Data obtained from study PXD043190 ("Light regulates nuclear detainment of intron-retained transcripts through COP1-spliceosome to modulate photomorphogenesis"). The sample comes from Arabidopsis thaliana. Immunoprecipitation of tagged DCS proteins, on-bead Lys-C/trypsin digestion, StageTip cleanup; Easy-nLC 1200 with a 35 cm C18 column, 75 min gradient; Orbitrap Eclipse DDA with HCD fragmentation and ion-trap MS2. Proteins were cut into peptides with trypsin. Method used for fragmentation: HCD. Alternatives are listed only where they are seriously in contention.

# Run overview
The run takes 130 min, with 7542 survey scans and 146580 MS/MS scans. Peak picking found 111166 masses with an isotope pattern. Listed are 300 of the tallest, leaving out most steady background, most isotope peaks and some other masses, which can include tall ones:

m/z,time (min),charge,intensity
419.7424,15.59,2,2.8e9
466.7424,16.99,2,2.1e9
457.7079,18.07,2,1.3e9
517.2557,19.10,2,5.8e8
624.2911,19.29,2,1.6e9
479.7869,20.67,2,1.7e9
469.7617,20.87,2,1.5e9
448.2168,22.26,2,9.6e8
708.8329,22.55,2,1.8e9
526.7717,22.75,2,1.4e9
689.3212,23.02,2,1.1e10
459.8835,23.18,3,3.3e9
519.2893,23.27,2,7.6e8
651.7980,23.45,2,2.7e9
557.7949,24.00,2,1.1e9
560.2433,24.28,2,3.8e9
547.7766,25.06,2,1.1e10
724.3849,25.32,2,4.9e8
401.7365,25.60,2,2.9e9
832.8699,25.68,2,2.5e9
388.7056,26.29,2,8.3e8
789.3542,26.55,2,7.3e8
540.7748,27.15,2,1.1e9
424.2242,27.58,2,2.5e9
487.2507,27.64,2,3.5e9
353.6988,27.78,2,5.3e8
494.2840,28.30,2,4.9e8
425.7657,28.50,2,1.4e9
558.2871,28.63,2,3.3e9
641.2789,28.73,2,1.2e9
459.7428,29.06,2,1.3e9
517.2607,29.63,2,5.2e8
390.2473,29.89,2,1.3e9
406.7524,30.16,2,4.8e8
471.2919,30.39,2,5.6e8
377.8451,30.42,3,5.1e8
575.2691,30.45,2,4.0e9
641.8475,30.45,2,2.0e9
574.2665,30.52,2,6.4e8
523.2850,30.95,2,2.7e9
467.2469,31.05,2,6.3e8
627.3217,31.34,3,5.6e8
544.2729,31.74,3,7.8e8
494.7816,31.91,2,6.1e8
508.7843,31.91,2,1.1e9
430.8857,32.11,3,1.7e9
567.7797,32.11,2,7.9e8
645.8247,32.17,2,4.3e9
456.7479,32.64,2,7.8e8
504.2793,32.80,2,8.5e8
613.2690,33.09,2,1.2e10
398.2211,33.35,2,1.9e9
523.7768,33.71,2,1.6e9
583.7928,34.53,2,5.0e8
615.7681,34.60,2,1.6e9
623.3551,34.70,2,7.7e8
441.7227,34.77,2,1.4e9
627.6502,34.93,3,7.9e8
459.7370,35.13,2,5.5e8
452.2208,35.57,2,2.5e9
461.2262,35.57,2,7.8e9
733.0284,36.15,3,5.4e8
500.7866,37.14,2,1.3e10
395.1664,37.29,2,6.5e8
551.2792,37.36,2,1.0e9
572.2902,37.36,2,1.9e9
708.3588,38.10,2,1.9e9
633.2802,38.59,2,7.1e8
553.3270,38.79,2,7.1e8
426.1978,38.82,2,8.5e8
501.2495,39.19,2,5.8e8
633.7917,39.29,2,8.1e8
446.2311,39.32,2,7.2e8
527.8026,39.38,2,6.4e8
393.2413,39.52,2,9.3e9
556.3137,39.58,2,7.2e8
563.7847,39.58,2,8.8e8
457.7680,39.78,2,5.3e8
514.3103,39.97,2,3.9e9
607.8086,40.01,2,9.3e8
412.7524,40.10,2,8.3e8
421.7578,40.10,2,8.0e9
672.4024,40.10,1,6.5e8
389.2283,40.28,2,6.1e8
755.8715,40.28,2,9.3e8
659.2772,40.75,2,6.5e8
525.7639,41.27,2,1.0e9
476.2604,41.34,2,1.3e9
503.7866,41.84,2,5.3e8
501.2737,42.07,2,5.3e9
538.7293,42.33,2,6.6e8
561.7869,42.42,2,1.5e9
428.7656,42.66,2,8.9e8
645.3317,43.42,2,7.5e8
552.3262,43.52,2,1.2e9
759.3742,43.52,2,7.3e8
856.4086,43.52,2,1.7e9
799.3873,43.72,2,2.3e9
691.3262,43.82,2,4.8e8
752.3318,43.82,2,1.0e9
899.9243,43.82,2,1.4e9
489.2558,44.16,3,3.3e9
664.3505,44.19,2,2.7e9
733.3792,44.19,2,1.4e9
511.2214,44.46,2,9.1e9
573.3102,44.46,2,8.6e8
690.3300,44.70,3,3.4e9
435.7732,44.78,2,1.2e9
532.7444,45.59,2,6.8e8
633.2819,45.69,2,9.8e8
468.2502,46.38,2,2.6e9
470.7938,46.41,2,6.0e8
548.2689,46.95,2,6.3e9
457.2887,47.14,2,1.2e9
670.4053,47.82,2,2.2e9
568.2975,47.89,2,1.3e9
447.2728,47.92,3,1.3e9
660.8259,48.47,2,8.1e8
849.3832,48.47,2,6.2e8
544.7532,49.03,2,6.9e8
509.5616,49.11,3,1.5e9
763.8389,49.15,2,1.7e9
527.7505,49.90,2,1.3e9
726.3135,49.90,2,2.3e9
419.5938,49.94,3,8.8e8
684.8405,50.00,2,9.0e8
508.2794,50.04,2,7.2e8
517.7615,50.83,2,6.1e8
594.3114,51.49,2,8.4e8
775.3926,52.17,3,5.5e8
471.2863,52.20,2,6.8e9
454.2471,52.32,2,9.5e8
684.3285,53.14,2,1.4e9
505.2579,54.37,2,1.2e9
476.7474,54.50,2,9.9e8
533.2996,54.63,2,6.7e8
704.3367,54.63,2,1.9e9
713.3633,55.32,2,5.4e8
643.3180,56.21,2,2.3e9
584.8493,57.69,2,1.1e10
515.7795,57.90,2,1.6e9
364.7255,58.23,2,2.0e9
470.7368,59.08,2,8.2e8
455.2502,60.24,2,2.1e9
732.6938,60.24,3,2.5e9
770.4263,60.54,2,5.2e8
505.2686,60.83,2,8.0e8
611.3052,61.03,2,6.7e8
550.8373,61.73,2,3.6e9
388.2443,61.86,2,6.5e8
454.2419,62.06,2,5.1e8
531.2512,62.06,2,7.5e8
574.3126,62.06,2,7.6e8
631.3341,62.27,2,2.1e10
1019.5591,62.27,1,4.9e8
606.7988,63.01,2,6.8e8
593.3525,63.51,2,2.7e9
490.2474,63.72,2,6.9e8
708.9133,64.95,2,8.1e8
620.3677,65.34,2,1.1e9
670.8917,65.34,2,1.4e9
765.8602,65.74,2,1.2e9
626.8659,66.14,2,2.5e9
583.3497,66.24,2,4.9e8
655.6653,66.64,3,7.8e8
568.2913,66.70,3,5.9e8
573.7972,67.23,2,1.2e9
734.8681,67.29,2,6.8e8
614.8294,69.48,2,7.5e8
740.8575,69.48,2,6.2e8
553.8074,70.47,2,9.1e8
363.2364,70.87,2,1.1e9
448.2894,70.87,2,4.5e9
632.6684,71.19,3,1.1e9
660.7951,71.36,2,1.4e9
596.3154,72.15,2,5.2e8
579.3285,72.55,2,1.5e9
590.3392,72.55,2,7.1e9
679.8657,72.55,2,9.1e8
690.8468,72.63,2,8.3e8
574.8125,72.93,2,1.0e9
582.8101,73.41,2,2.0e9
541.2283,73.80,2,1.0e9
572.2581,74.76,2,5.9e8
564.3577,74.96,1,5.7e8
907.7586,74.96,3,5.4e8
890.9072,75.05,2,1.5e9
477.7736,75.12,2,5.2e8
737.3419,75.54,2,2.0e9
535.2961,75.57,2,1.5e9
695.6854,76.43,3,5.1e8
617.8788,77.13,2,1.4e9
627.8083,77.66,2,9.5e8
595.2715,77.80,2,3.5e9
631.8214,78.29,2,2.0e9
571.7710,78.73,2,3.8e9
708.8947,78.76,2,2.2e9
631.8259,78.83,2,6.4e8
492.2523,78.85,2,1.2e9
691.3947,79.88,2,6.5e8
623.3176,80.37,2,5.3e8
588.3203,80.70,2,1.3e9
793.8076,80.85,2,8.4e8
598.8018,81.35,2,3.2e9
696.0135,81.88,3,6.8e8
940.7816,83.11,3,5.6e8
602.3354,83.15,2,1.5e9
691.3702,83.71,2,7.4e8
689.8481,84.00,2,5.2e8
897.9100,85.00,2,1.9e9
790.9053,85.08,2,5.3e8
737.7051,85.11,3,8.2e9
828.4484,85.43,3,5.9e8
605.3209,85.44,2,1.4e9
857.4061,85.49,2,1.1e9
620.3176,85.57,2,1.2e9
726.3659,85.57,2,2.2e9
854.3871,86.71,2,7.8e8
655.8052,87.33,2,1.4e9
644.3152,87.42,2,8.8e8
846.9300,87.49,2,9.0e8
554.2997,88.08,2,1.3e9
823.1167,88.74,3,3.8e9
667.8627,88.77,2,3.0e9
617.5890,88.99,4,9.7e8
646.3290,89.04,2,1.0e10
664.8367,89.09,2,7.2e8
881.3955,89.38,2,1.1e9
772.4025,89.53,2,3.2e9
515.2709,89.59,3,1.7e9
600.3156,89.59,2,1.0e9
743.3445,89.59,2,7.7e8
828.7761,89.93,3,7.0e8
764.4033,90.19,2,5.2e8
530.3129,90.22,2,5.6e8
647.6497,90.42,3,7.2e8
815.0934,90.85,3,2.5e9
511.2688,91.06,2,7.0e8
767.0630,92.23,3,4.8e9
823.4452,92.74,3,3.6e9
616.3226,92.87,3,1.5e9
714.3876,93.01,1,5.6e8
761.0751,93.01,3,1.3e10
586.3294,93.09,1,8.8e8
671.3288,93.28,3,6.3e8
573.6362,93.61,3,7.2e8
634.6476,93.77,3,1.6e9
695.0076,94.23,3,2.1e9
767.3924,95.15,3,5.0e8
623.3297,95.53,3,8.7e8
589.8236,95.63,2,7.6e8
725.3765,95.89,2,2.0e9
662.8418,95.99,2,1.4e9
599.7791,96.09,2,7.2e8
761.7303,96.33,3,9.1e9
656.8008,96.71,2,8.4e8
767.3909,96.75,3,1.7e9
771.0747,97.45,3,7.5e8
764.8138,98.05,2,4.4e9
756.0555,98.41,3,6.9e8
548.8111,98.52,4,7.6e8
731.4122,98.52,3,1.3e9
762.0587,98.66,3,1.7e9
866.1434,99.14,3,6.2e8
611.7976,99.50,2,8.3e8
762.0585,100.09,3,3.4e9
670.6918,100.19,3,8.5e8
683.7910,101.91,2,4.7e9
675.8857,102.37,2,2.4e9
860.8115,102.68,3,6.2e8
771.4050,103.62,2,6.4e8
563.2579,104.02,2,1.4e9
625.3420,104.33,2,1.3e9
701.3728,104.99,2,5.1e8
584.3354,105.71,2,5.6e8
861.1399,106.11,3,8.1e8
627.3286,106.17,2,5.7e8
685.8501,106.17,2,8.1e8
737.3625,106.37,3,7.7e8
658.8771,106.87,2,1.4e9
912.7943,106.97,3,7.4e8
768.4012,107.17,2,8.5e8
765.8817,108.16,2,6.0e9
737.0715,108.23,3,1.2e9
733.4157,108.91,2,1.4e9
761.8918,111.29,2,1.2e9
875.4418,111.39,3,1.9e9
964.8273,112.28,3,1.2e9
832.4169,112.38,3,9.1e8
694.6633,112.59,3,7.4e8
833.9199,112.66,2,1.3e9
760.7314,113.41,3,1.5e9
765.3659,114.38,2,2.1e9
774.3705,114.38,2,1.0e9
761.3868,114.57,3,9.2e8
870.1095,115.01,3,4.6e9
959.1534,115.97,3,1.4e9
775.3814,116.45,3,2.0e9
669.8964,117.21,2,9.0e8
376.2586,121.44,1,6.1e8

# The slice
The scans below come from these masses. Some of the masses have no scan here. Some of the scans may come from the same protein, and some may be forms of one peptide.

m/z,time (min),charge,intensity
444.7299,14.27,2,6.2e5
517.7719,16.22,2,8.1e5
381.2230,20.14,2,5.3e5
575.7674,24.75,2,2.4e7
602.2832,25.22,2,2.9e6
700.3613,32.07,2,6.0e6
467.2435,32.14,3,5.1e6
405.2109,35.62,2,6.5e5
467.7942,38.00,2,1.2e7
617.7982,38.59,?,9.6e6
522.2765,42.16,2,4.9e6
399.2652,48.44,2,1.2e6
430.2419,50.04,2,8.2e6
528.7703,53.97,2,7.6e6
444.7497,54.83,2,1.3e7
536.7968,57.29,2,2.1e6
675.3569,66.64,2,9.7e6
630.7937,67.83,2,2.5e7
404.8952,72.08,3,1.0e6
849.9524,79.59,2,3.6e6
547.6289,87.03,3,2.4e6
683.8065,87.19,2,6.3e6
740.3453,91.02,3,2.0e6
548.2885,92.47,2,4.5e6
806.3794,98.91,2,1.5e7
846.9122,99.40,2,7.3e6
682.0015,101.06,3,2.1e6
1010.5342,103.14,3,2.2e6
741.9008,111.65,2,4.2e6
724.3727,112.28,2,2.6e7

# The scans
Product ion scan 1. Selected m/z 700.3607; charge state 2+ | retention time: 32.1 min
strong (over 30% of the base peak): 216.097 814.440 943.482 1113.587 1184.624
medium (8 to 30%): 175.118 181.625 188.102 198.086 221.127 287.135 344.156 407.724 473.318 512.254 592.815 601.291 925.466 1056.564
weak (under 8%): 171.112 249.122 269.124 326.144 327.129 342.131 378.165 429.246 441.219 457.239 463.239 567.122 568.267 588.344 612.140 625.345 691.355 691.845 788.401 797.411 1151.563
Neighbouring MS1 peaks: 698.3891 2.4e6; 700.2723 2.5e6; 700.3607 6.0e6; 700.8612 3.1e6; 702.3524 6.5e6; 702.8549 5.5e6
Sequence: NTAGIEPEDVAKR
Match confidence: 0.99
Not ruled out: none
Protein: Glycine dehydrogenase (decarboxylating) 1, mitochondrial (GLDP1, Q94B78) (or a close relative)
Annotated peaks:
internal GI 171.11
y1 175.12
a2 188.10
b2-H2O 198.09
b2 216.10
b3-H2O 269.12
b3 287.14
b4-H2O 326.14
b4-NH3 327.13
internal PED 342.13
b4 344.16
y7^2 407.72
a5 429.25
b5 457.24
y8-H2O^2 463.24
y4 473.32
b6-H2O 568.27
y5 588.34
y11^2 592.82
precursor-H2O^2 691.36
precursor-NH3^2 691.85
y7-NH3 797.41
y7 814.44
y8-H2O 925.47
y8 943.48
y9 1056.56
y10 1113.59
y11 1184.62

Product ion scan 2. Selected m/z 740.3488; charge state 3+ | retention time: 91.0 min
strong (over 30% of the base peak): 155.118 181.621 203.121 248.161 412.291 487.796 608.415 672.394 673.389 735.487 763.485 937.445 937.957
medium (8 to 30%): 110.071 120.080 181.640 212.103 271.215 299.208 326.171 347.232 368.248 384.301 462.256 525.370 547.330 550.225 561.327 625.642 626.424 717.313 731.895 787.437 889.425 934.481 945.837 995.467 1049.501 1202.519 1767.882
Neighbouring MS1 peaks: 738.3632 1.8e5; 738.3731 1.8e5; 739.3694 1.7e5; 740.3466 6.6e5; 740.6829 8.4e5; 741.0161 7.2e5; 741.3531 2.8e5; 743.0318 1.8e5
Sequence: VMDPAHEDKFDFDPLDVTK
Match confidence: 0.90
Not ruled out: none
Protein: Catalase-1 (CAT1, Q96528)
Annotated peaks:
Imm-H 110.07
Imm-F 120.08
a2 203.12
y2 248.16
internal DPL 326.17
y3 347.23
y4 462.26
internal PAHED 550.23
y6 672.39
y8 934.48
y16^2 937.45
y9 1049.50

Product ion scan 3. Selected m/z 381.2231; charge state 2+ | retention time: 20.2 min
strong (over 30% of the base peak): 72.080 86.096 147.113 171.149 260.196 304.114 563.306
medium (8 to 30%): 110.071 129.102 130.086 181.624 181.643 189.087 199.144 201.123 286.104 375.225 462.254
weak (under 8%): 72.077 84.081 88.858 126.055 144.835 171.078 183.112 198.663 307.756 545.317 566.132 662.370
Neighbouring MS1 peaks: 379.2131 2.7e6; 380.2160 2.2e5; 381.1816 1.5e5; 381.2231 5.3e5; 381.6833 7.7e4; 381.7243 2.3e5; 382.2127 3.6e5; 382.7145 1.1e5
Sequence: VVTSDLK
Match confidence: 0.99
Not ruled out: none
Protein: Glycine dehydrogenase (decarboxylating) 1, mitochondrial (GLDP1, Q94B78)
Annotated peaks:
Imm-V 72.08
Imm-K-NH3 84.08
Imm-L/I 86.10
y1-H2O 129.10
y1-NH3 130.09
y1 147.11
internal TS-H2O 171.08
a2 171.15
internal VT-H2O 183.11
internal TS 189.09
b2 199.14
internal VT 201.12
y2 260.20
internal TSD-H2O 286.10
internal TSD 304.11
y3 375.23
y4 462.25
y5 563.31
y6 662.37

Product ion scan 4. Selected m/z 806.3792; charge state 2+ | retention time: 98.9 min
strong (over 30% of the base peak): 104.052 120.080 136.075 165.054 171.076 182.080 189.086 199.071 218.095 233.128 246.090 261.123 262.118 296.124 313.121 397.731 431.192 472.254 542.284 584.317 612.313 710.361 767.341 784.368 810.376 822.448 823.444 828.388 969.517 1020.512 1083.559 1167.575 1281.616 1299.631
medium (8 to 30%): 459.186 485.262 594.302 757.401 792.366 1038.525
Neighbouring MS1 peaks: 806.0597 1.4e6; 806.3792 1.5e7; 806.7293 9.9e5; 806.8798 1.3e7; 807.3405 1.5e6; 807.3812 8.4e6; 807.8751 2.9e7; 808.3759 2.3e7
Sequence: ESPYLTHPIFNMY
Match confidence: 0.90
Not ruled out: none
Protein: Glycine dehydrogenase (decarboxylating) 1, mitochondrial (GLDP1, Q94B78) (or a close relative)
Annotated peaks:
Imm-M 104.05
Imm-F 120.08
Imm-Y 136.08
y1 182.08
a2 189.09
b2-H2O 199.07
internal NM-CO 218.10
internal PY-CO 233.13
internal NM 246.09
internal PY 261.12
internal FN 262.12
b3-H2O 296.12
y2 313.12
b4-H2O 459.19
internal PIFN 472.25
internal PYLTH 612.31
y6-NH3 767.34
y6 784.37
b7-H2O 810.38
b7 828.39
b9-H2O 1020.51
b9 1038.53
b10-H2O 1167.58
b11-H2O 1281.62
b11 1299.63

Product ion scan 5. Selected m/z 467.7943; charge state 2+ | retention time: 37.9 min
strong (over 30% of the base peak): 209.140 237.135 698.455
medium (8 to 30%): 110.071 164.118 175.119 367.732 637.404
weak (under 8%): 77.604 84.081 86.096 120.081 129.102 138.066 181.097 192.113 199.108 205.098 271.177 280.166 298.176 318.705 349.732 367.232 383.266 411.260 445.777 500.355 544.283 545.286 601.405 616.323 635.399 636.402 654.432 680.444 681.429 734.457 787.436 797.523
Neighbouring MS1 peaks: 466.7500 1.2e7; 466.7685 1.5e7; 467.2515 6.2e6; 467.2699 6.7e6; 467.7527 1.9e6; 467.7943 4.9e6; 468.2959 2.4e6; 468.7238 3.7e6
Sequence: HVPTVILR
Match confidence: 0.99
Not ruled out: none
Protein: Glycine dehydrogenase (decarboxylating) 1, mitochondrial (GLDP1, Q94B78)
Annotated peaks:
Imm-L/I 86.10
Imm-H 110.07
y1 175.12
internal PT-H2O 181.10
internal PT 199.11
a2 209.14
b2 237.14
y2-NH3 271.18
internal VPT-H2O 280.17
internal VPT 298.18
y6^2 349.73
internal PTVI 411.26
y4 500.36
y5 601.41
y6-H2O 680.44
y6-NH3 681.43
y6 698.46
y7 797.52

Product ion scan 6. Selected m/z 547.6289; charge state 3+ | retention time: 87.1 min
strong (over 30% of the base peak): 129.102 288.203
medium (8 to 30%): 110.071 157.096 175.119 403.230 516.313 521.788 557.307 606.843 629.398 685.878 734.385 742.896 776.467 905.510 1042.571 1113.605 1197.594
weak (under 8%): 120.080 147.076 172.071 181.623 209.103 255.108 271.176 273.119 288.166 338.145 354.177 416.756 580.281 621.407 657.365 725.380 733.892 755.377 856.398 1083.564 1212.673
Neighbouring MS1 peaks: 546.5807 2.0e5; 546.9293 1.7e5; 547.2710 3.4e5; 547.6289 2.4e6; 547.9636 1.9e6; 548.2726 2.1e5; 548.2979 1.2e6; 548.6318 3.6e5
Sequence: GVNGTVAHEFIIDLR
Match confidence: 0.99
Not ruled out: none
Protein: Glycine dehydrogenase (decarboxylating) 1, mitochondrial (GLDP1, Q94B78) (or a close relative)
Annotated peaks:
Imm-H 110.07
Imm-F 120.08
a2 129.10
b2 157.10
internal NG 172.07
y1 175.12
internal AH 209.10
internal NGT-H2O 255.11
y2-NH3 271.18
internal NGT 273.12
y2 288.20
internal AHE 338.15
y3 403.23
y4 516.31
y8^2 521.79
y9^2 557.31
y10^2 606.84
y5 629.40
y11^2 657.37
y12^2 685.88
b14-NH3^2 725.38
b14^2 733.89
y13-NH3^2 734.39
y13^2 742.90
y6 776.47
y7 905.51
y8 1042.57
y9 1113.61
y10 1212.67

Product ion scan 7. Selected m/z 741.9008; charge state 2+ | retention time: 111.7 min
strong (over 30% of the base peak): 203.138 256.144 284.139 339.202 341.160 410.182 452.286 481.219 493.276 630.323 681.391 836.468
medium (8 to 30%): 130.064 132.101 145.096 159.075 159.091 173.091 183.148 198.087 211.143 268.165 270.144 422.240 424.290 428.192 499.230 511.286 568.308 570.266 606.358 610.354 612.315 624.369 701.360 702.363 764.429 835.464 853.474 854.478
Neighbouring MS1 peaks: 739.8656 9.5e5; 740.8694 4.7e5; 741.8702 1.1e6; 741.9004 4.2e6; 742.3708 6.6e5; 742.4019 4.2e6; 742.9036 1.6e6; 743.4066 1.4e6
Sequence: TAPLGAISAAPWGSAL
Match confidence: 0.99
Not ruled out: none
Protein: Glycine dehydrogenase (decarboxylating) 1, mitochondrial (GLDP1, Q94B78)
Annotated peaks:
y1 132.10
a2 145.10
Imm-W 159.09
b2 173.09
y2 203.14
internal PLG 268.17
b3 270.14
internal APLG 339.20
internal PWG 341.16
b5-H2O 422.24
internal PWGS 428.19
internal PLGAI 452.29
b6-H2O 493.28
internal PWGSA 499.23
b6 511.29
b7-H2O 606.36
y6-H2O 612.32
b7 624.37
y6 630.32
y7 701.36
b9-H2O 764.43
b10-H2O 835.46
b10 853.47

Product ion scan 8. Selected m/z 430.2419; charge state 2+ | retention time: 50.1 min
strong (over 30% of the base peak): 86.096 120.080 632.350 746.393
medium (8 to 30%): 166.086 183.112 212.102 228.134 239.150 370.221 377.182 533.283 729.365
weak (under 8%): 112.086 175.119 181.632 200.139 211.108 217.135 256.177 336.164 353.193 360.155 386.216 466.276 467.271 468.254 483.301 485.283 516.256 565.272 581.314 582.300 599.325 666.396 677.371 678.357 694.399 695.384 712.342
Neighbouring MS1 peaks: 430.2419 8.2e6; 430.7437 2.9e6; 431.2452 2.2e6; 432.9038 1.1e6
Sequence: LNVRPNF
Match confidence: 0.99
Not ruled out: none
Protein: Catalase-1 (CAT1, Q96528)
Annotated peaks:
Imm-L/I 86.10
Imm-R-NH3 112.09
Imm-F 120.08
y1 166.09
a2 200.14
b2-NH3 211.11
internal PN 212.10
b2 228.13
internal VR 256.18
y3-NH3 360.16
internal NVR 370.22
y3 377.18
b4-NH3 466.28
internal NVRP 467.27
b4 483.30
y4-NH3 516.26
y4 533.28
y5 632.35
b6-NH3 677.37
b6 694.40
y6-NH3 729.37
y6 746.39

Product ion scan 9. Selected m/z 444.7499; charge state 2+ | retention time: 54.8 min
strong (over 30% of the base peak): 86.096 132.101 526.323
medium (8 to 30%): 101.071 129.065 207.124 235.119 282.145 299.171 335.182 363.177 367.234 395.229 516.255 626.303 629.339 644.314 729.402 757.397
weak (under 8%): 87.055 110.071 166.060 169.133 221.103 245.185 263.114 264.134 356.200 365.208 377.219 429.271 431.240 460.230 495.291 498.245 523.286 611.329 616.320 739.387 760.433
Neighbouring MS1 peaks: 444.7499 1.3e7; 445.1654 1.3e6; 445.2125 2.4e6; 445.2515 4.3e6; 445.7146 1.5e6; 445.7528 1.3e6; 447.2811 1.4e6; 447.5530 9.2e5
Sequence: GAPHPPSLL
Match confidence: 0.98
Not ruled out: none
Protein: Glycine dehydrogenase (decarboxylating) 1, mitochondrial (GLDP1, Q94B78) (or a close relative)
Annotated peaks:
Imm-L/I 86.10
a2 101.07
Imm-H 110.07
b2 129.07
y1 132.10
internal PH-CO 207.12
internal PH 235.12
y2 245.19
internal PPS-H2O 264.13
internal PPS 282.15
a4 335.18
b4 363.18
internal PPSL 395.23
y4 429.27
b5 460.23
internal PHPPS 516.26
y5 526.32
a7 616.32
b7-H2O 626.30
internal PHPPSL 629.34
b7 644.31
a8 729.40
b8-H2O 739.39
b8 757.40
y7 760.43

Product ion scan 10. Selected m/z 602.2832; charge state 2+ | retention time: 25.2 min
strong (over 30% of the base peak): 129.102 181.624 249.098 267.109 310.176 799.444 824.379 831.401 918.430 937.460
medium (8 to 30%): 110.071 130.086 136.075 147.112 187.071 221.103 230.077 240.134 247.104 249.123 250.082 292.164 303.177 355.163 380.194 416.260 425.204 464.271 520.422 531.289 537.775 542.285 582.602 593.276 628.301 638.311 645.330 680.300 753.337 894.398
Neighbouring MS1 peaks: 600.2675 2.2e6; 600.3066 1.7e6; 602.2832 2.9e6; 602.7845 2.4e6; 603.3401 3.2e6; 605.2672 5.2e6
Sequence: EHIADNVDYK
Match confidence: 0.99
Not ruled out: none
Protein: DEAD-box ATP-dependent RNA helicase 26 (RH26, Q9FNM7)
Annotated peaks:
Imm-H 110.07
y1-H2O 129.10
y1-NH3 130.09
Imm-Y 136.08
y1 147.11
internal AD 187.07
internal DN 230.08
b2-H2O 249.10
b2 267.11
y2-H2O 292.16
y2 310.18
b3 380.19
y3 425.20
y9^2 537.78
precursor-H2O^2 593.28
y5 638.31
b6 680.30
y6 753.34
y7 824.38
b8 894.40
y8 937.46

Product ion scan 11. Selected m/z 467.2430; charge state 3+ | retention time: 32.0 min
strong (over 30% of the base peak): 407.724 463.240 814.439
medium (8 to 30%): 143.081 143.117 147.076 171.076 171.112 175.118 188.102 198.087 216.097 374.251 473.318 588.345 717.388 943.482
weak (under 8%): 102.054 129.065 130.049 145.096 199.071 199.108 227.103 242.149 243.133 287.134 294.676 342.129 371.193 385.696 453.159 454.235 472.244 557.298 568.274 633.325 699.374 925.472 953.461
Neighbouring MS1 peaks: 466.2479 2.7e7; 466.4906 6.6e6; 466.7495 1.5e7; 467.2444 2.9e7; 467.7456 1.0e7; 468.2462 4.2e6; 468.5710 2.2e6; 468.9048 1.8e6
The same neutral mass as scan 1, in a different charge state and at about the same time. Recurring here: scan 1's b2, b3, y1, y4, y5, y7, y7^2 and y8.
Sequence: NTAGIEPEDVAKR
Match confidence: 0.99
Not ruled out: none
Protein: Glycine dehydrogenase (decarboxylating) 1, mitochondrial (GLDP1, Q94B78) (or a close relative)
Annotated peaks:
Imm-E 102.05
internal AG 129.07
internal GI-CO 143.12
internal GI 171.11
y1 175.12
a2 188.10
b2-H2O 198.09
b2-NH3 199.07
internal EP-CO 199.11
b2 216.10
internal EP 227.10
internal AGI 242.15
internal IE 243.13
b3 287.13
y5^2 294.68
internal PED 342.13
internal AGIE 371.19
y3 374.25
y7^2 407.72
y8-H2O^2 463.24
y8^2 472.24
y4 473.32
y10^2 557.30
b6-H2O 568.27
y5 588.35
y6-H2O 699.37
y6 717.39
y7 814.44
y8-H2O 925.47
y8 943.48

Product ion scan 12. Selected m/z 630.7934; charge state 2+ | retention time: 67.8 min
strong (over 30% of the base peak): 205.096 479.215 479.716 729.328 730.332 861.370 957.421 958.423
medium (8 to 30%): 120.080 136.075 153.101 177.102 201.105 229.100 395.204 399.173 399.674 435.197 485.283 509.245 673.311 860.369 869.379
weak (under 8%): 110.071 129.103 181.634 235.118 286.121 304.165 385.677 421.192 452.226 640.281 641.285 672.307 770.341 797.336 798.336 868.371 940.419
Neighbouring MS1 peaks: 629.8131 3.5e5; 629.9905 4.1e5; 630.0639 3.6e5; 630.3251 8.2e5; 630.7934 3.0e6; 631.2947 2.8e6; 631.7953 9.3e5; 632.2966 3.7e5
Sequence: FGVPMGYGGPHAA
Match confidence: 0.99
Not ruled out: none
Protein: Glycine dehydrogenase (decarboxylating) 1, mitochondrial (GLDP1, Q94B78) (or a close relative)
Annotated peaks:
Imm-H 110.07
Imm-F 120.08
Imm-Y 136.08
a2 177.10
b2 205.10
internal PMG 286.12
b3 304.17
y4 395.20
y5 452.23
y10^2 479.22
y6 509.25
y7 672.31
y8 729.33
y9 860.37
y10 957.42

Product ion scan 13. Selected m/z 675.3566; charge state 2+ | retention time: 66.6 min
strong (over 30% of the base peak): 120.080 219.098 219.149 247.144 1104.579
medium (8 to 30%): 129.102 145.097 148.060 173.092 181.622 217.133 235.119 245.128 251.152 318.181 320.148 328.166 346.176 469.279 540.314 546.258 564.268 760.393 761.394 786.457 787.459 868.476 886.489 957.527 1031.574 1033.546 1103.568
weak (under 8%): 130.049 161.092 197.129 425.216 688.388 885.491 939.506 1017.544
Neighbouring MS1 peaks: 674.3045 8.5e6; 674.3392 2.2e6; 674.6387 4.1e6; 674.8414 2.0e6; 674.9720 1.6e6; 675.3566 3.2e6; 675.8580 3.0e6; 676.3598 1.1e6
Sequence: VFASGKPVPFTAE
Match confidence: 0.99
Not ruled out: none
Protein: Glycine dehydrogenase (decarboxylating) 1, mitochondrial (GLDP1, Q94B78)
Annotated peaks:
Imm-F 120.08
y1-H2O 130.05
internal TA-CO 145.10
y1 148.06
internal TA 173.09
internal PV 197.13
internal PF-CO 217.13
y2 219.10
a2 219.15
internal PF 245.13
b2 247.14
b3 318.18
y3 320.15
internal PFT-H2O 328.17
internal PFT 346.18
y5-H2O 546.26
y5 564.27
y7 760.39
b8 786.46
y11 1103.57

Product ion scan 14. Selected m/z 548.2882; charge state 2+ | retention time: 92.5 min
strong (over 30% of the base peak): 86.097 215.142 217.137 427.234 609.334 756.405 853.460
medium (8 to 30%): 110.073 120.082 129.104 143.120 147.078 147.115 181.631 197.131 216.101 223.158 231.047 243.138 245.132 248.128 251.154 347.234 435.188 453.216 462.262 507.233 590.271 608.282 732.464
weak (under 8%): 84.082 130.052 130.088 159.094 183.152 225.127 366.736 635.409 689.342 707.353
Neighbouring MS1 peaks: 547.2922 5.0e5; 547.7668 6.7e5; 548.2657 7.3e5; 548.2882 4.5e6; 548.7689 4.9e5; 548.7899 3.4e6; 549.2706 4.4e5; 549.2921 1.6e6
Sequence: ELPFFDTVK
Match confidence: 0.99
Not ruled out: none
Protein: Glycine dehydrogenase (decarboxylating) 1, mitochondrial (GLDP1, Q94B78)
Annotated peaks:
Imm-K-NH3 84.08
Imm-L/I 86.10
Imm-F 120.08
y1-H2O 129.10
y1-NH3 130.09
y1 147.12
a2 215.14
internal PF-CO 217.14
b2-H2O 225.13
b2 243.14
internal PF 245.13
y3 347.23
y7^2 427.23
y4 462.26
internal PFFD 507.23
internal PFFDT 608.28
y5 609.33
internal PFFDTV 707.35
y6 756.41
y7 853.46

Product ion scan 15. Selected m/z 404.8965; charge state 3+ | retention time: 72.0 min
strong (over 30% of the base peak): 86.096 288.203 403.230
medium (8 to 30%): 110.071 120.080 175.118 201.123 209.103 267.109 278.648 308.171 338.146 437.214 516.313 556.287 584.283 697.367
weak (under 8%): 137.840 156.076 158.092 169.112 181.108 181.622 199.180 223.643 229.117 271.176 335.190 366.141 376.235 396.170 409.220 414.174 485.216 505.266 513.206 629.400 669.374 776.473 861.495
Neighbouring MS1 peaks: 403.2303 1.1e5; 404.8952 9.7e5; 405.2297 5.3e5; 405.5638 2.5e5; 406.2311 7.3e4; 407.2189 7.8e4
Against scan 6, this peptide measures about 428.20 Da lighter. Shared peaks include scan 6's y1, y2, y3, y4, y5 and y6.
Sequence: VAHEFIIDLR
Match confidence: 0.99
Not ruled out: none
Protein: Glycine dehydrogenase (decarboxylating) 1, mitochondrial (GLDP1, Q94B78) (or a close relative)
Annotated peaks:
Imm-L/I 86.10
Imm-H 110.07
Imm-F 120.08
y1-NH3 158.09
y1 175.12
internal AH-CO 181.11
internal ID-CO 201.12
internal AH 209.10
internal ID 229.12
internal HE 267.11
y2-NH3 271.18
y2 288.20
b3 308.17
internal AHE 338.15
y3 403.23
a4 409.22
internal HEF 414.17
b4 437.21
internal AHEF 485.22
y4 516.31
a5 556.29
b5 584.28
y5 629.40
a6 669.37
b6 697.37
y6 776.47

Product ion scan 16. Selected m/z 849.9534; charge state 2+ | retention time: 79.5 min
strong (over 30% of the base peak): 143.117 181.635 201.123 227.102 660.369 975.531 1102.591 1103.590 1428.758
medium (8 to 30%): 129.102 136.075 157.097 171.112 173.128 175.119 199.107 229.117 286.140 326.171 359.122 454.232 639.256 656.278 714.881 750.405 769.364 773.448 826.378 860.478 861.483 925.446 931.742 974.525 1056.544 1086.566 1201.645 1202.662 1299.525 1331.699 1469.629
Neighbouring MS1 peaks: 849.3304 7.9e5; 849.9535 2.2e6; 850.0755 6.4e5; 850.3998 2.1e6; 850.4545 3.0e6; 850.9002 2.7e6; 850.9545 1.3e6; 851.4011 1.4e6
Sequence: SLAPEVQNSIPSSLTR
Match confidence: 0.99
Not ruled out: none
Protein: Glycine dehydrogenase (decarboxylating) 1, mitochondrial (GLDP1, Q94B78)
Annotated peaks:
a2 173.13
y1 175.12
b2 201.12
internal PEV 326.17
internal PEVQ 454.23
y6 660.37
y7 773.45
y8 860.48
y9 974.53
y9 iso1 975.53
y10 1102.59
y11 1201.65

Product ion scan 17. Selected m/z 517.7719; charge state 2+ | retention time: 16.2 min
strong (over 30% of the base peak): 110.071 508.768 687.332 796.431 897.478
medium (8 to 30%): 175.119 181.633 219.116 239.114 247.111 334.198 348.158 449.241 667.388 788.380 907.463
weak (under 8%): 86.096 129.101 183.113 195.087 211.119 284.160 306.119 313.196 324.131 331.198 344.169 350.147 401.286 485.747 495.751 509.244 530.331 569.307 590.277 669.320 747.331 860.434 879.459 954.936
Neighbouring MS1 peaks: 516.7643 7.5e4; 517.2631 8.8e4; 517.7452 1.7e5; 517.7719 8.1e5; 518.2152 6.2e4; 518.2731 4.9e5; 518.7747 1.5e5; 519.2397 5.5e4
Sequence: HTEHELLR
Match confidence: 0.99
Not ruled out: none
Protein: Glycine dehydrogenase (decarboxylating) 1, mitochondrial (GLDP1, Q94B78) (or a close relative)
Annotated peaks:
Imm-L/I 86.10
Imm-H 110.07
y1 175.12
a2 211.12
b2 239.11
y5^2 334.20
b3-H2O 350.15
y3 401.29
y7^2 449.24
precursor-H2O^2 508.77
y4 530.33
y5 667.39
y6 796.43
b7 860.43
y7-H2O 879.46
y7 897.48

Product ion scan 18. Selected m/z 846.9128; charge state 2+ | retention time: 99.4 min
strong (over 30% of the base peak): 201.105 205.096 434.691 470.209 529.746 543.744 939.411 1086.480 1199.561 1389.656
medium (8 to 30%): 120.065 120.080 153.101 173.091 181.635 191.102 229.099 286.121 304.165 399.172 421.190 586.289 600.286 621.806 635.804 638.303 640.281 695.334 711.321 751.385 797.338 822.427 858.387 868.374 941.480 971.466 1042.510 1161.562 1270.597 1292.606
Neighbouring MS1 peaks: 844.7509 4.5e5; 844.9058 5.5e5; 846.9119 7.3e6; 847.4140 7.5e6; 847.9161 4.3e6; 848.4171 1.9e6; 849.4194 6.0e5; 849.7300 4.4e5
Relative to scan 12, this peptide measures about 432.24 Da heavier. Recurring here: that scan's b2 and b3. Moved by the same mass: scan 12's y6 to 941.48 (y10 here), y8 to 1161.56 (y12 here), y9 to 1292.61 (y13 here).
Sequence: FGVPMGYGGPHAAFLAT
Match confidence: 0.99
Not ruled out: none
Protein: Glycine dehydrogenase (decarboxylating) 1, mitochondrial (GLDP1, Q94B78) (or a close relative)
Annotated peaks:
y1 120.07
Imm-F 120.08
y2-H2O 173.09
y2 191.10
b2 205.10
internal PMG 286.12
b3 304.17
y10 941.48
y12 1161.56
y13 1292.61

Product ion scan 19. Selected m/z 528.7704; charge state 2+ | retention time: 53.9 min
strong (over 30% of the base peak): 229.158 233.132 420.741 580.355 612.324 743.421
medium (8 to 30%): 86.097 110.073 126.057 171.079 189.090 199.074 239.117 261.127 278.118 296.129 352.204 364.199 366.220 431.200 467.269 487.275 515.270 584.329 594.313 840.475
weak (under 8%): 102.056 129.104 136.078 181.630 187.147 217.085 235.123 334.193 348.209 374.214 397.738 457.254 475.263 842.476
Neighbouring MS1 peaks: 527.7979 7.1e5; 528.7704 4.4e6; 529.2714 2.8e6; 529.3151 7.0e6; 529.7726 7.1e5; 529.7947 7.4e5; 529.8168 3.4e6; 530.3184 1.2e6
Sequence: ESPYLTHPI
Match confidence: 0.99
Not ruled out: none
Protein: Glycine dehydrogenase (decarboxylating) 1, mitochondrial (GLDP1, Q94B78) (or a close relative)
Annotated peaks:
Imm-L/I 86.10
a1 102.06
Imm-H 110.07
Imm-Y 136.08
a2 189.09
b2-H2O 199.07
b2 217.09
y2 229.16
internal PY-CO 233.13
internal HP 235.12
internal TH 239.12
internal PY 261.13
b3-H2O 296.13
internal LTH-H2O 334.19
y3-H2O 348.21
internal LTH 352.20
y3 366.22
internal PYL 374.21
y7^2 420.74
y4 467.27
internal PYLT 475.26
internal YLTH 515.27
y5 580.36
internal PYLTH 612.32
y6 743.42
y7 840.48

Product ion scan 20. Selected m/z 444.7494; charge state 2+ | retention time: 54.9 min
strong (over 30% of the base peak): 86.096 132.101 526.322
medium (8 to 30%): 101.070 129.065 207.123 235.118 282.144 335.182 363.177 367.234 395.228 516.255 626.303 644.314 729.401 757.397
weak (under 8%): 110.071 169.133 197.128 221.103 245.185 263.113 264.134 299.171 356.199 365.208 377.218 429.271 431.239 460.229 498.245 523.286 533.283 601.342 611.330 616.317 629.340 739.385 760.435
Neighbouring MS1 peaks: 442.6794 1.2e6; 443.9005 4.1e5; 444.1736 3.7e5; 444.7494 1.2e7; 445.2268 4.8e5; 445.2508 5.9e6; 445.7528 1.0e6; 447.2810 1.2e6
The same precursor as scan 9 and at about the same time. The peaks in common include scan 9's b5, b7, b8, y1, y2, y4, y5 and y7.
Sequence: GAPHPPSLL
Match confidence: 0.98
Not ruled out: none
Protein: Glycine dehydrogenase (decarboxylating) 1, mitochondrial (GLDP1, Q94B78) (or a close relative)
Annotated peaks:
Imm-L/I 86.10
a2 101.07
Imm-H 110.07
b2 129.07
y1 132.10
internal PH-CO 207.12
internal PH 235.12
y2 245.19
internal PPS-H2O 264.13
internal PPS 282.14
a4 335.18
b4 363.18
internal PPSL 395.23
y4 429.27
b5 460.23
internal PHPPS 516.26
y5 526.32
a7 616.32
b7-H2O 626.30
internal PHPPSL 629.34
b7 644.31
a8 729.40
b8-H2O 739.39
b8 757.40
y7 760.44

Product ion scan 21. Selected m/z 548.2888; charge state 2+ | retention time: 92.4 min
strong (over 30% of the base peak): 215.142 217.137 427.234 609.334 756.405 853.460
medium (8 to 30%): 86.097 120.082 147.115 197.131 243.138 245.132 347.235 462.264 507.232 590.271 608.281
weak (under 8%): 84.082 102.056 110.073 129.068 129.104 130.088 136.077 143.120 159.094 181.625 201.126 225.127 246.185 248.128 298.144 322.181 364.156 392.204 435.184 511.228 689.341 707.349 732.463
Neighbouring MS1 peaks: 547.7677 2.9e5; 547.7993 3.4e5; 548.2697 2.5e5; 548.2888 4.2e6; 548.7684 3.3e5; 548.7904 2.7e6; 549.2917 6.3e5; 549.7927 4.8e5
The same precursor as scan 14 and at about the same time. The peaks in common include scan 14's b2, y1, y3, y4, y5, y6, y7 and y7^2.
Sequence: ELPFFDTVK
Match confidence: 0.99
Not ruled out: none
Protein: Glycine dehydrogenase (decarboxylating) 1, mitochondrial (GLDP1, Q94B78)
Annotated peaks:
Imm-K-NH3 84.08
Imm-L/I 86.10
a1 102.06
Imm-F 120.08
y1-H2O 129.10
y1-NH3 130.09
y1 147.12
internal TV 201.13
a2 215.14
internal PF-CO 217.14
b2-H2O 225.13
b2 243.14
internal PF 245.13
y2 246.19
b3-H2O 322.18
y3 347.24
internal FDT 364.16
internal PFF 392.20
y7^2 427.23
y4 462.26
internal PFFD 507.23
internal FFDT 511.23
internal PFFDT 608.28
y5 609.33
internal PFFDTV 707.35
y6 756.41
y7 853.46

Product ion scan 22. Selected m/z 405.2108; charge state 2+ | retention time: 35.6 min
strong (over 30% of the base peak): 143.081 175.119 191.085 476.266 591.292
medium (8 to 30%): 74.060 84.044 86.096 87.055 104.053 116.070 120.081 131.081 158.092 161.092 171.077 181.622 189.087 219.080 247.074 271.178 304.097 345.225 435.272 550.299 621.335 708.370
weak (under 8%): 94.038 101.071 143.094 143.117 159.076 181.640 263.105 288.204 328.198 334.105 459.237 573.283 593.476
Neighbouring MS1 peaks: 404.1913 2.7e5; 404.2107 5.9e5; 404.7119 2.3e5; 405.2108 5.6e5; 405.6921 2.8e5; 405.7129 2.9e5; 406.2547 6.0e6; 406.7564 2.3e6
Sequence: TSADFLR
Match confidence: 0.99
Not ruled out: none
Protein: Catalase-1 (CAT1, Q96528)
Annotated peaks:
a1 74.06
Imm-L/I 86.10
Imm-F 120.08
y1-NH3 158.09
a2 161.09
b2-H2O 171.08
y1 175.12
b2 189.09
y2-NH3 271.18
y2 288.20
y3 435.27
y4 550.30
y5 621.34
y6 708.37

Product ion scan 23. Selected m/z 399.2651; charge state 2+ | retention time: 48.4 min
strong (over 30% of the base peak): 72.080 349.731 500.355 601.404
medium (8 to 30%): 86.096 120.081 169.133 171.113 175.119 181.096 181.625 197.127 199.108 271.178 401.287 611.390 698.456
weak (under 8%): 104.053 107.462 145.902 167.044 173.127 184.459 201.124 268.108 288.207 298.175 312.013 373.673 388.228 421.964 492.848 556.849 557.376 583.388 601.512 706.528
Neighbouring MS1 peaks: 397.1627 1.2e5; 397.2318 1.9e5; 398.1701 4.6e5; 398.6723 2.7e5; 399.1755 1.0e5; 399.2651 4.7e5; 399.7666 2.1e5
Against scan 5, this peptide measures about 137.06 Da lighter. The peaks in common include scan 5's y1, y4, y5, y6 and y6^2.
Sequence: VPTVILR
Match confidence: 0.99
Not ruled out: none
Protein: Glycine dehydrogenase (decarboxylating) 1, mitochondrial (GLDP1, Q94B78) (or a close relative)
Annotated peaks:
Imm-V 72.08
Imm-L/I 86.10
a2 169.13
internal PT-CO 171.11
internal TV-CO 173.13
y1 175.12
internal PT-H2O 181.10
b2 197.13
internal PT 199.11
internal TV 201.12
y2-NH3 271.18
b3 298.18
y6^2 349.73
y3 401.29
y4 500.36
y5-H2O 583.39
y5 601.40
y6 698.46

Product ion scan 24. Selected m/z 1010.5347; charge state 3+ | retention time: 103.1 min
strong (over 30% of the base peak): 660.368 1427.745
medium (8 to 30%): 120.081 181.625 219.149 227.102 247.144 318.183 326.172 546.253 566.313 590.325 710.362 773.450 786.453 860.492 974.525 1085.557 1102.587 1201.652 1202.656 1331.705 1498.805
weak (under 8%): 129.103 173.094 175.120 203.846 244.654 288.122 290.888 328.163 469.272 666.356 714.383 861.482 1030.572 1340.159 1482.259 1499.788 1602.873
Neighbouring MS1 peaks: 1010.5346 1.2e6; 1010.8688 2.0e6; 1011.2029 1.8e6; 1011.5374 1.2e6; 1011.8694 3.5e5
Against scan 16, the neutral mass is about 1330.69 Da heavier. Recurring here: that scan's y1, y6, y7, y8, y9, y10 and y11.
Sequence: VFASGKPVPFTAESLAPEVQNSIPSSLTR
Match confidence: 0.99
Not ruled out: none
Protein: Glycine dehydrogenase (decarboxylating) 1, mitochondrial (GLDP1, Q94B78)
Annotated peaks:
Imm-F 120.08
y1 175.12
a2 219.15
internal PE 227.10
b2 247.14
b3 318.18
internal PEV 326.17
internal PFTAE 546.25
b11^2 566.31
b6 590.33
y6 660.37
b13^2 666.36
y13^2 714.38
y7 773.45
b8 786.45
y8 860.49
y9 974.53
b10 1030.57
b21^2 1085.56
y10 1102.59
y11 1201.65
b12 1202.66
b13 1331.71
y13 1427.75
y14 1498.81
b16 1602.87

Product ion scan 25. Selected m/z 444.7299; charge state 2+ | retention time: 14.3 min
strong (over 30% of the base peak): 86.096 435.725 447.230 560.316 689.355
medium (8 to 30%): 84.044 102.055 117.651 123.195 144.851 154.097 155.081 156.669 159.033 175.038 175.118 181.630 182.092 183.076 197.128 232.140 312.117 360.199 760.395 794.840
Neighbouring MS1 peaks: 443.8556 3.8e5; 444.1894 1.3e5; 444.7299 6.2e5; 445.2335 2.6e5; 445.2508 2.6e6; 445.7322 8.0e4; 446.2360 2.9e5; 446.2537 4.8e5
Sequence: QAEISQGR
Match confidence: 0.99
Not ruled out: none
Protein: Glycine dehydrogenase (decarboxylating) 1, mitochondrial (GLDP1, Q94B78) (or a close relative)
Annotated peaks:
Imm-E-H2O 84.04
Imm-L/I 86.10
Imm-E 102.06
y1 175.12
b2-H2O 182.09
b2-NH3 183.08
y2 232.14
b3-NH3 312.12
y3 360.20
precursor-H2O^2 435.73
y4 447.23
y5 560.32
y6 689.36
y7 760.40

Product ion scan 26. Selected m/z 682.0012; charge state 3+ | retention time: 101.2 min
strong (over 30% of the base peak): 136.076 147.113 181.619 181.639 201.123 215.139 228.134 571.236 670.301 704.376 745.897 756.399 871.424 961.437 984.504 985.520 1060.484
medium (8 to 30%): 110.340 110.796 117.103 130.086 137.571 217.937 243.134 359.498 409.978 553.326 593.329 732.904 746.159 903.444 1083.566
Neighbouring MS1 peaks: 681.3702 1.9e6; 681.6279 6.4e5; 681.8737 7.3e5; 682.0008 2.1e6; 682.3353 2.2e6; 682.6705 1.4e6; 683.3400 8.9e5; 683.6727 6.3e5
Sequence: VQYPGTEGEVLDYAEFVK
Match confidence: 0.90
Not ruled out: none
Protein: Glycine dehydrogenase (decarboxylating) 1, mitochondrial (GLDP1, Q94B78)
Annotated peaks:
y1-NH3 130.09
Imm-Y 136.08
y1 147.11
b2 228.13
internal PGTEGE 571.24
y5 593.33
y6 756.40
y7 871.42
b9 961.44
y8 984.50
b10 1060.48
y9 1083.57

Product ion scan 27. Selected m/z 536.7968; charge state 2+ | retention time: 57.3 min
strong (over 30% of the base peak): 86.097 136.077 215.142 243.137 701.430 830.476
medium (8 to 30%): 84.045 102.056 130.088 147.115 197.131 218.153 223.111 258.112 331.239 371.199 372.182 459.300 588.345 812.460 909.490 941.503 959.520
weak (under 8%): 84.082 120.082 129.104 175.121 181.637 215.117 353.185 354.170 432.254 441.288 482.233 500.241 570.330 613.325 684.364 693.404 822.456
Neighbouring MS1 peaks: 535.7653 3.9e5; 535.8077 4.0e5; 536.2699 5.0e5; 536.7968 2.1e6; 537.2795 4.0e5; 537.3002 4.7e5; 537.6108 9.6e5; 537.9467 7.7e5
Sequence: LEELEQLAK
Match confidence: 0.99
Not ruled out: none
Protein: hypothetical protein (At1g28510, A0A654EDP4)
Annotated peaks:
Imm-E-H2O 84.05
Imm-K-NH3 84.08
Imm-L/I 86.10
Imm-E 102.06
y1-H2O 129.10
y1-NH3 130.09
y1 147.12
a2 215.14
y2 218.15
b2 243.14
internal EQ 258.11
y3 331.24
internal LEQ-H2O 353.19
b3-H2O 354.17
internal LEQ 371.20
b3 372.18
y4-H2O 441.29
y4 459.30
internal ELEQ 500.24
y5-H2O 570.33
y5 588.35
y6 701.43
y7-H2O 812.46
y7 830.48
y8-H2O 941.50
y8 959.52

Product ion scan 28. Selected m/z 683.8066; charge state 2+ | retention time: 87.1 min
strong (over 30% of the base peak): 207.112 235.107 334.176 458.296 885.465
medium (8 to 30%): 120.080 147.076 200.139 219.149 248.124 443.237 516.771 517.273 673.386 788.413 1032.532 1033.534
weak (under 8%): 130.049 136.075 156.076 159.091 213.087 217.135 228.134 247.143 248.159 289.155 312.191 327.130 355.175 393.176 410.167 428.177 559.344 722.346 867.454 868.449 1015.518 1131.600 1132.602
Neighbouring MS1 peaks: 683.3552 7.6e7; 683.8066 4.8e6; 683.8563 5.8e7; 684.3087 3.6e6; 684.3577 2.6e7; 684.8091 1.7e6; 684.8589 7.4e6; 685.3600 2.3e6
Sequence: NIMENPAWYTQ
Match confidence: 0.45
Not ruled out: something else 0.55
Protein: Glycine dehydrogenase (decarboxylating) 1, mitochondrial (GLDP1, Q94B78) (or a close relative), if the peptide is right
Annotated peaks:
y1-NH3 130.05
Imm-Y 136.08
y1 147.08
Imm-W 159.09
a2 200.14
b2 228.13
y2 248.12
y3-H2O 393.18

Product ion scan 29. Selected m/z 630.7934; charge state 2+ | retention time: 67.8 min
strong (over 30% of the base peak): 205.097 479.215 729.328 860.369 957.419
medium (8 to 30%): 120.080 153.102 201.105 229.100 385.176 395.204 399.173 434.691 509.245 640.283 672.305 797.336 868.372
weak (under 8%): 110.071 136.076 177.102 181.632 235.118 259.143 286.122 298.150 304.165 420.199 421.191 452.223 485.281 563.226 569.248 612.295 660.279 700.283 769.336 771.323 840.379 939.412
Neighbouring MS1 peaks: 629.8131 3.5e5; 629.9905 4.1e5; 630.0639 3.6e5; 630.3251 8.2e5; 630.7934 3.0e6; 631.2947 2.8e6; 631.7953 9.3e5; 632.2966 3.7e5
Same precursor as scan 12 and at about the same time. The peaks in common include scan 12's y4, y5, y6, y7, y8, y9, y10 and y10^2.
Sequence: FGVPMGYGGPHAA
Match confidence: 0.99
Not ruled out: none
Protein: Glycine dehydrogenase (decarboxylating) 1, mitochondrial (GLDP1, Q94B78) (or a close relative)
Annotated peaks:
Imm-H 110.07
Imm-F 120.08
Imm-Y 136.08
a2 177.10
internal PM-CO 201.11
b2 205.10
internal PM 229.10
internal PH 235.12
internal PMG 286.12
y3 298.15
b3 304.17
y4 395.20
y5 452.22
y10^2 479.22
y6 509.25
internal PMGYGG 563.23
y7 672.31
y8 729.33
y9 860.37
y10 957.42

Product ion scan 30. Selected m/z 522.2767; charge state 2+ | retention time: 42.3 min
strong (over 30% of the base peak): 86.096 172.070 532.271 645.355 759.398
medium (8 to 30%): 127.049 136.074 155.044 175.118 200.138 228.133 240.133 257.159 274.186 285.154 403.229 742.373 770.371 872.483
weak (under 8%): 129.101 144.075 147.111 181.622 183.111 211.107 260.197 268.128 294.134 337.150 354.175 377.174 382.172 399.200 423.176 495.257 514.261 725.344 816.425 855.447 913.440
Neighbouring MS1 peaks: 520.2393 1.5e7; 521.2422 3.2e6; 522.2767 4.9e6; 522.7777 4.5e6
Sequence: GNINIEEVR
Match confidence: 0.99
Not ruled out: none
Protein: Glycine dehydrogenase (decarboxylating) 1, mitochondrial (GLDP1, Q94B78)
Annotated peaks:
Imm-L/I 86.10
a2 144.08
b2-NH3 155.04
b2 172.07
y1 175.12
internal NI-CO 200.14
internal NI 228.13
a3 257.16
b3-NH3 268.13
y2 274.19
b3 285.15
b4-NH3 382.17
b4 399.20
y3 403.23
b5-NH3 495.26
y4-H2O 514.26
y4 532.27
y5 645.36
y6-NH3 742.37
y6 759.40
b7 770.37
y7-NH3 855.45
y7 872.48

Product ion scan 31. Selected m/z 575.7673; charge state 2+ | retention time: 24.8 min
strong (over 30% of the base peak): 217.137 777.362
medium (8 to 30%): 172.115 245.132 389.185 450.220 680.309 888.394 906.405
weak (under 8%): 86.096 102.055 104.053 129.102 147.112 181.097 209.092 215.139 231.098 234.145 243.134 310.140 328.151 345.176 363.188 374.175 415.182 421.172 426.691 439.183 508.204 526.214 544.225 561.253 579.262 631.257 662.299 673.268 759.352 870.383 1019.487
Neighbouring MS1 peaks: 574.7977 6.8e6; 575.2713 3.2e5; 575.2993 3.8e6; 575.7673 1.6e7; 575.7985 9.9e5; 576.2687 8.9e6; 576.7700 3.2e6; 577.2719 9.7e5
Sequence: MIEPTESESK
Match confidence: 0.99
Not ruled out: none
Protein: Glycine dehydrogenase (decarboxylating) 1, mitochondrial (GLDP1, Q94B78) (or a close relative)
Annotated peaks:
Imm-L/I 86.10
Imm-E 102.06
Imm-M 104.05
y1-H2O 129.10
y1 147.11
internal IE-CO 215.14
a2 217.14
internal TE 231.10
y2 234.15
internal IE 243.13
b2 245.13
internal EPT-H2O 310.14
internal EPT 328.15
y3-H2O 345.18
y3 363.19
b3 374.18
y7^2 389.19
internal PTES 415.18
y4 450.22
internal PTESE 544.23
y5-H2O 561.25
y5 579.26
internal PTESES 631.26
y6-H2O 662.30
y6 680.31
y7-H2O 759.35
y7 777.36
y8-H2O 888.39
y8 906.41
y9 1019.49

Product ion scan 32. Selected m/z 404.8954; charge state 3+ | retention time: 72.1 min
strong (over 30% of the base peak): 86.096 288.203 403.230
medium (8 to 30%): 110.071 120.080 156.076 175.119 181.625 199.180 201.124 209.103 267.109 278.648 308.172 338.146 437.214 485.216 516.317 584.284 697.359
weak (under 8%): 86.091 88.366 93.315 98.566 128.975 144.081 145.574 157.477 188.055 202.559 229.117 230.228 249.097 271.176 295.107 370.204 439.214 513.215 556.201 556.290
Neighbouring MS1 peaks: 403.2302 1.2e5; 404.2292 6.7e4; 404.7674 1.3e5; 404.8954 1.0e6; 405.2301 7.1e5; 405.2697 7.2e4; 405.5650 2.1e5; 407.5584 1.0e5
The same precursor as scan 15 and at about the same time. The peaks in common include scan 15's b3, b4, b5, y1, y2, y3 and y4.
Sequence: VAHEFIIDLR
Match confidence: 0.99
Not ruled out: none
Protein: Glycine dehydrogenase (decarboxylating) 1, mitochondrial (GLDP1, Q94B78) (or a close relative)
Annotated peaks:
Imm-L/I 86.10
Imm-H 110.07
Imm-F 120.08
y1 175.12
internal ID-CO 201.12
internal AH 209.10
internal ID 229.12
internal HE-H2O 249.10
internal HE 267.11
y2-NH3 271.18
y2 288.20
b3 308.17
internal AHE 338.15
y3 403.23
b4 437.21
internal AHEF 485.22
y4 516.32
a5 556.29
b5 584.28

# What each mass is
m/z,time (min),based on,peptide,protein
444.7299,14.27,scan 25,QAEISQGR,GLDP1 (or a close relative)
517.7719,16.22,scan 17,HTEHELLR,GLDP1 (or a close relative)
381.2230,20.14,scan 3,VVTSDLK,GLDP1
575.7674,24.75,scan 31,MIEPTESESK,GLDP1 (or a close relative)
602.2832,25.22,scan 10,EHIADNVDYK,RH26
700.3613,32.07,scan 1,NTAGIEPEDVAKR,GLDP1 (or a close relative)
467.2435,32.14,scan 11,NTAGIEPEDVAKR,GLDP1 (or a close relative)
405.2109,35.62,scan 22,TSADFLR,CAT1
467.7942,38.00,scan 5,HVPTVILR,GLDP1
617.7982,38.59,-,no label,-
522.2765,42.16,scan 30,GNINIEEVR,GLDP1
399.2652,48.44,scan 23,VPTVILR,GLDP1 (or a close relative)
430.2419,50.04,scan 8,LNVRPNF,CAT1
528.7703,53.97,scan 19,ESPYLTHPI,GLDP1 (or a close relative)
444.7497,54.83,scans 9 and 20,GAPHPPSLL,GLDP1 (or a close relative)
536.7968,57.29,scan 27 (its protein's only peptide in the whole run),LEELEQLAK,hypothetical protein (A0A654EDP4) (rests on one peptide)
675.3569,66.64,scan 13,VFASGKPVPFTAE,GLDP1
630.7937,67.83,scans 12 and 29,FGVPMGYGGPHAA,GLDP1 (or a close relative)
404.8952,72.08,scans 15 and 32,VAHEFIIDLR,GLDP1 (or a close relative)
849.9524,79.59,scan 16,SLAPEVQNSIPSSLTR,GLDP1
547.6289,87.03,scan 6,GVNGTVAHEFIIDLR,GLDP1 (or a close relative)
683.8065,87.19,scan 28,NIMENPAWYTQ (only a guess),"GLDP1 (or a close relative), if the peptide is right"
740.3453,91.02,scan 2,VMDPAHEDKFDFDPLDVTK,CAT1
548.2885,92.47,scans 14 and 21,ELPFFDTVK,GLDP1
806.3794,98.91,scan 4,ESPYLTHPIFNMY,GLDP1 (or a close relative)
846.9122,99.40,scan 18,FGVPMGYGGPHAAFLAT,GLDP1 (or a close relative)
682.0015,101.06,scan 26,VQYPGTEGEVLDYAEFVK,GLDP1
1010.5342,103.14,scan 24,VFASGKPVPFTAESLAPEVQNSIPSSLTR,GLDP1
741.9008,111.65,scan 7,TAPLGAISAAPWGSAL,GLDP1
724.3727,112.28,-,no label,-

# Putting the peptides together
- Scans 1, 3, 4, 5, 6, 7, 9, 11, 12, 13, 14, 15, 16, 17, 18, 19, 20, 21, 23, 24, 25, 26, 29, 30, 31 and 32: 21 peptides of Glycine dehydrogenase (decarboxylating) 1, mitochondrial (GLDP1, Q94B78). These scans cover residues 160-167, 183-190, 264-270, 284-301, 340-356, 452-460, 507-556, 694-702, 817-832, 877-891, 895-907, 927-936 and 970-978 of its 1037 residues. 12 of the peptides could also come from a close relative. Scan 28 may belong here too.
- Scans 2, 8 and 22: 3 peptides of Catalase-1 (CAT1, Q96528). These scans cover residues 85-91, 273-291 and 486-492 of its 492 residues.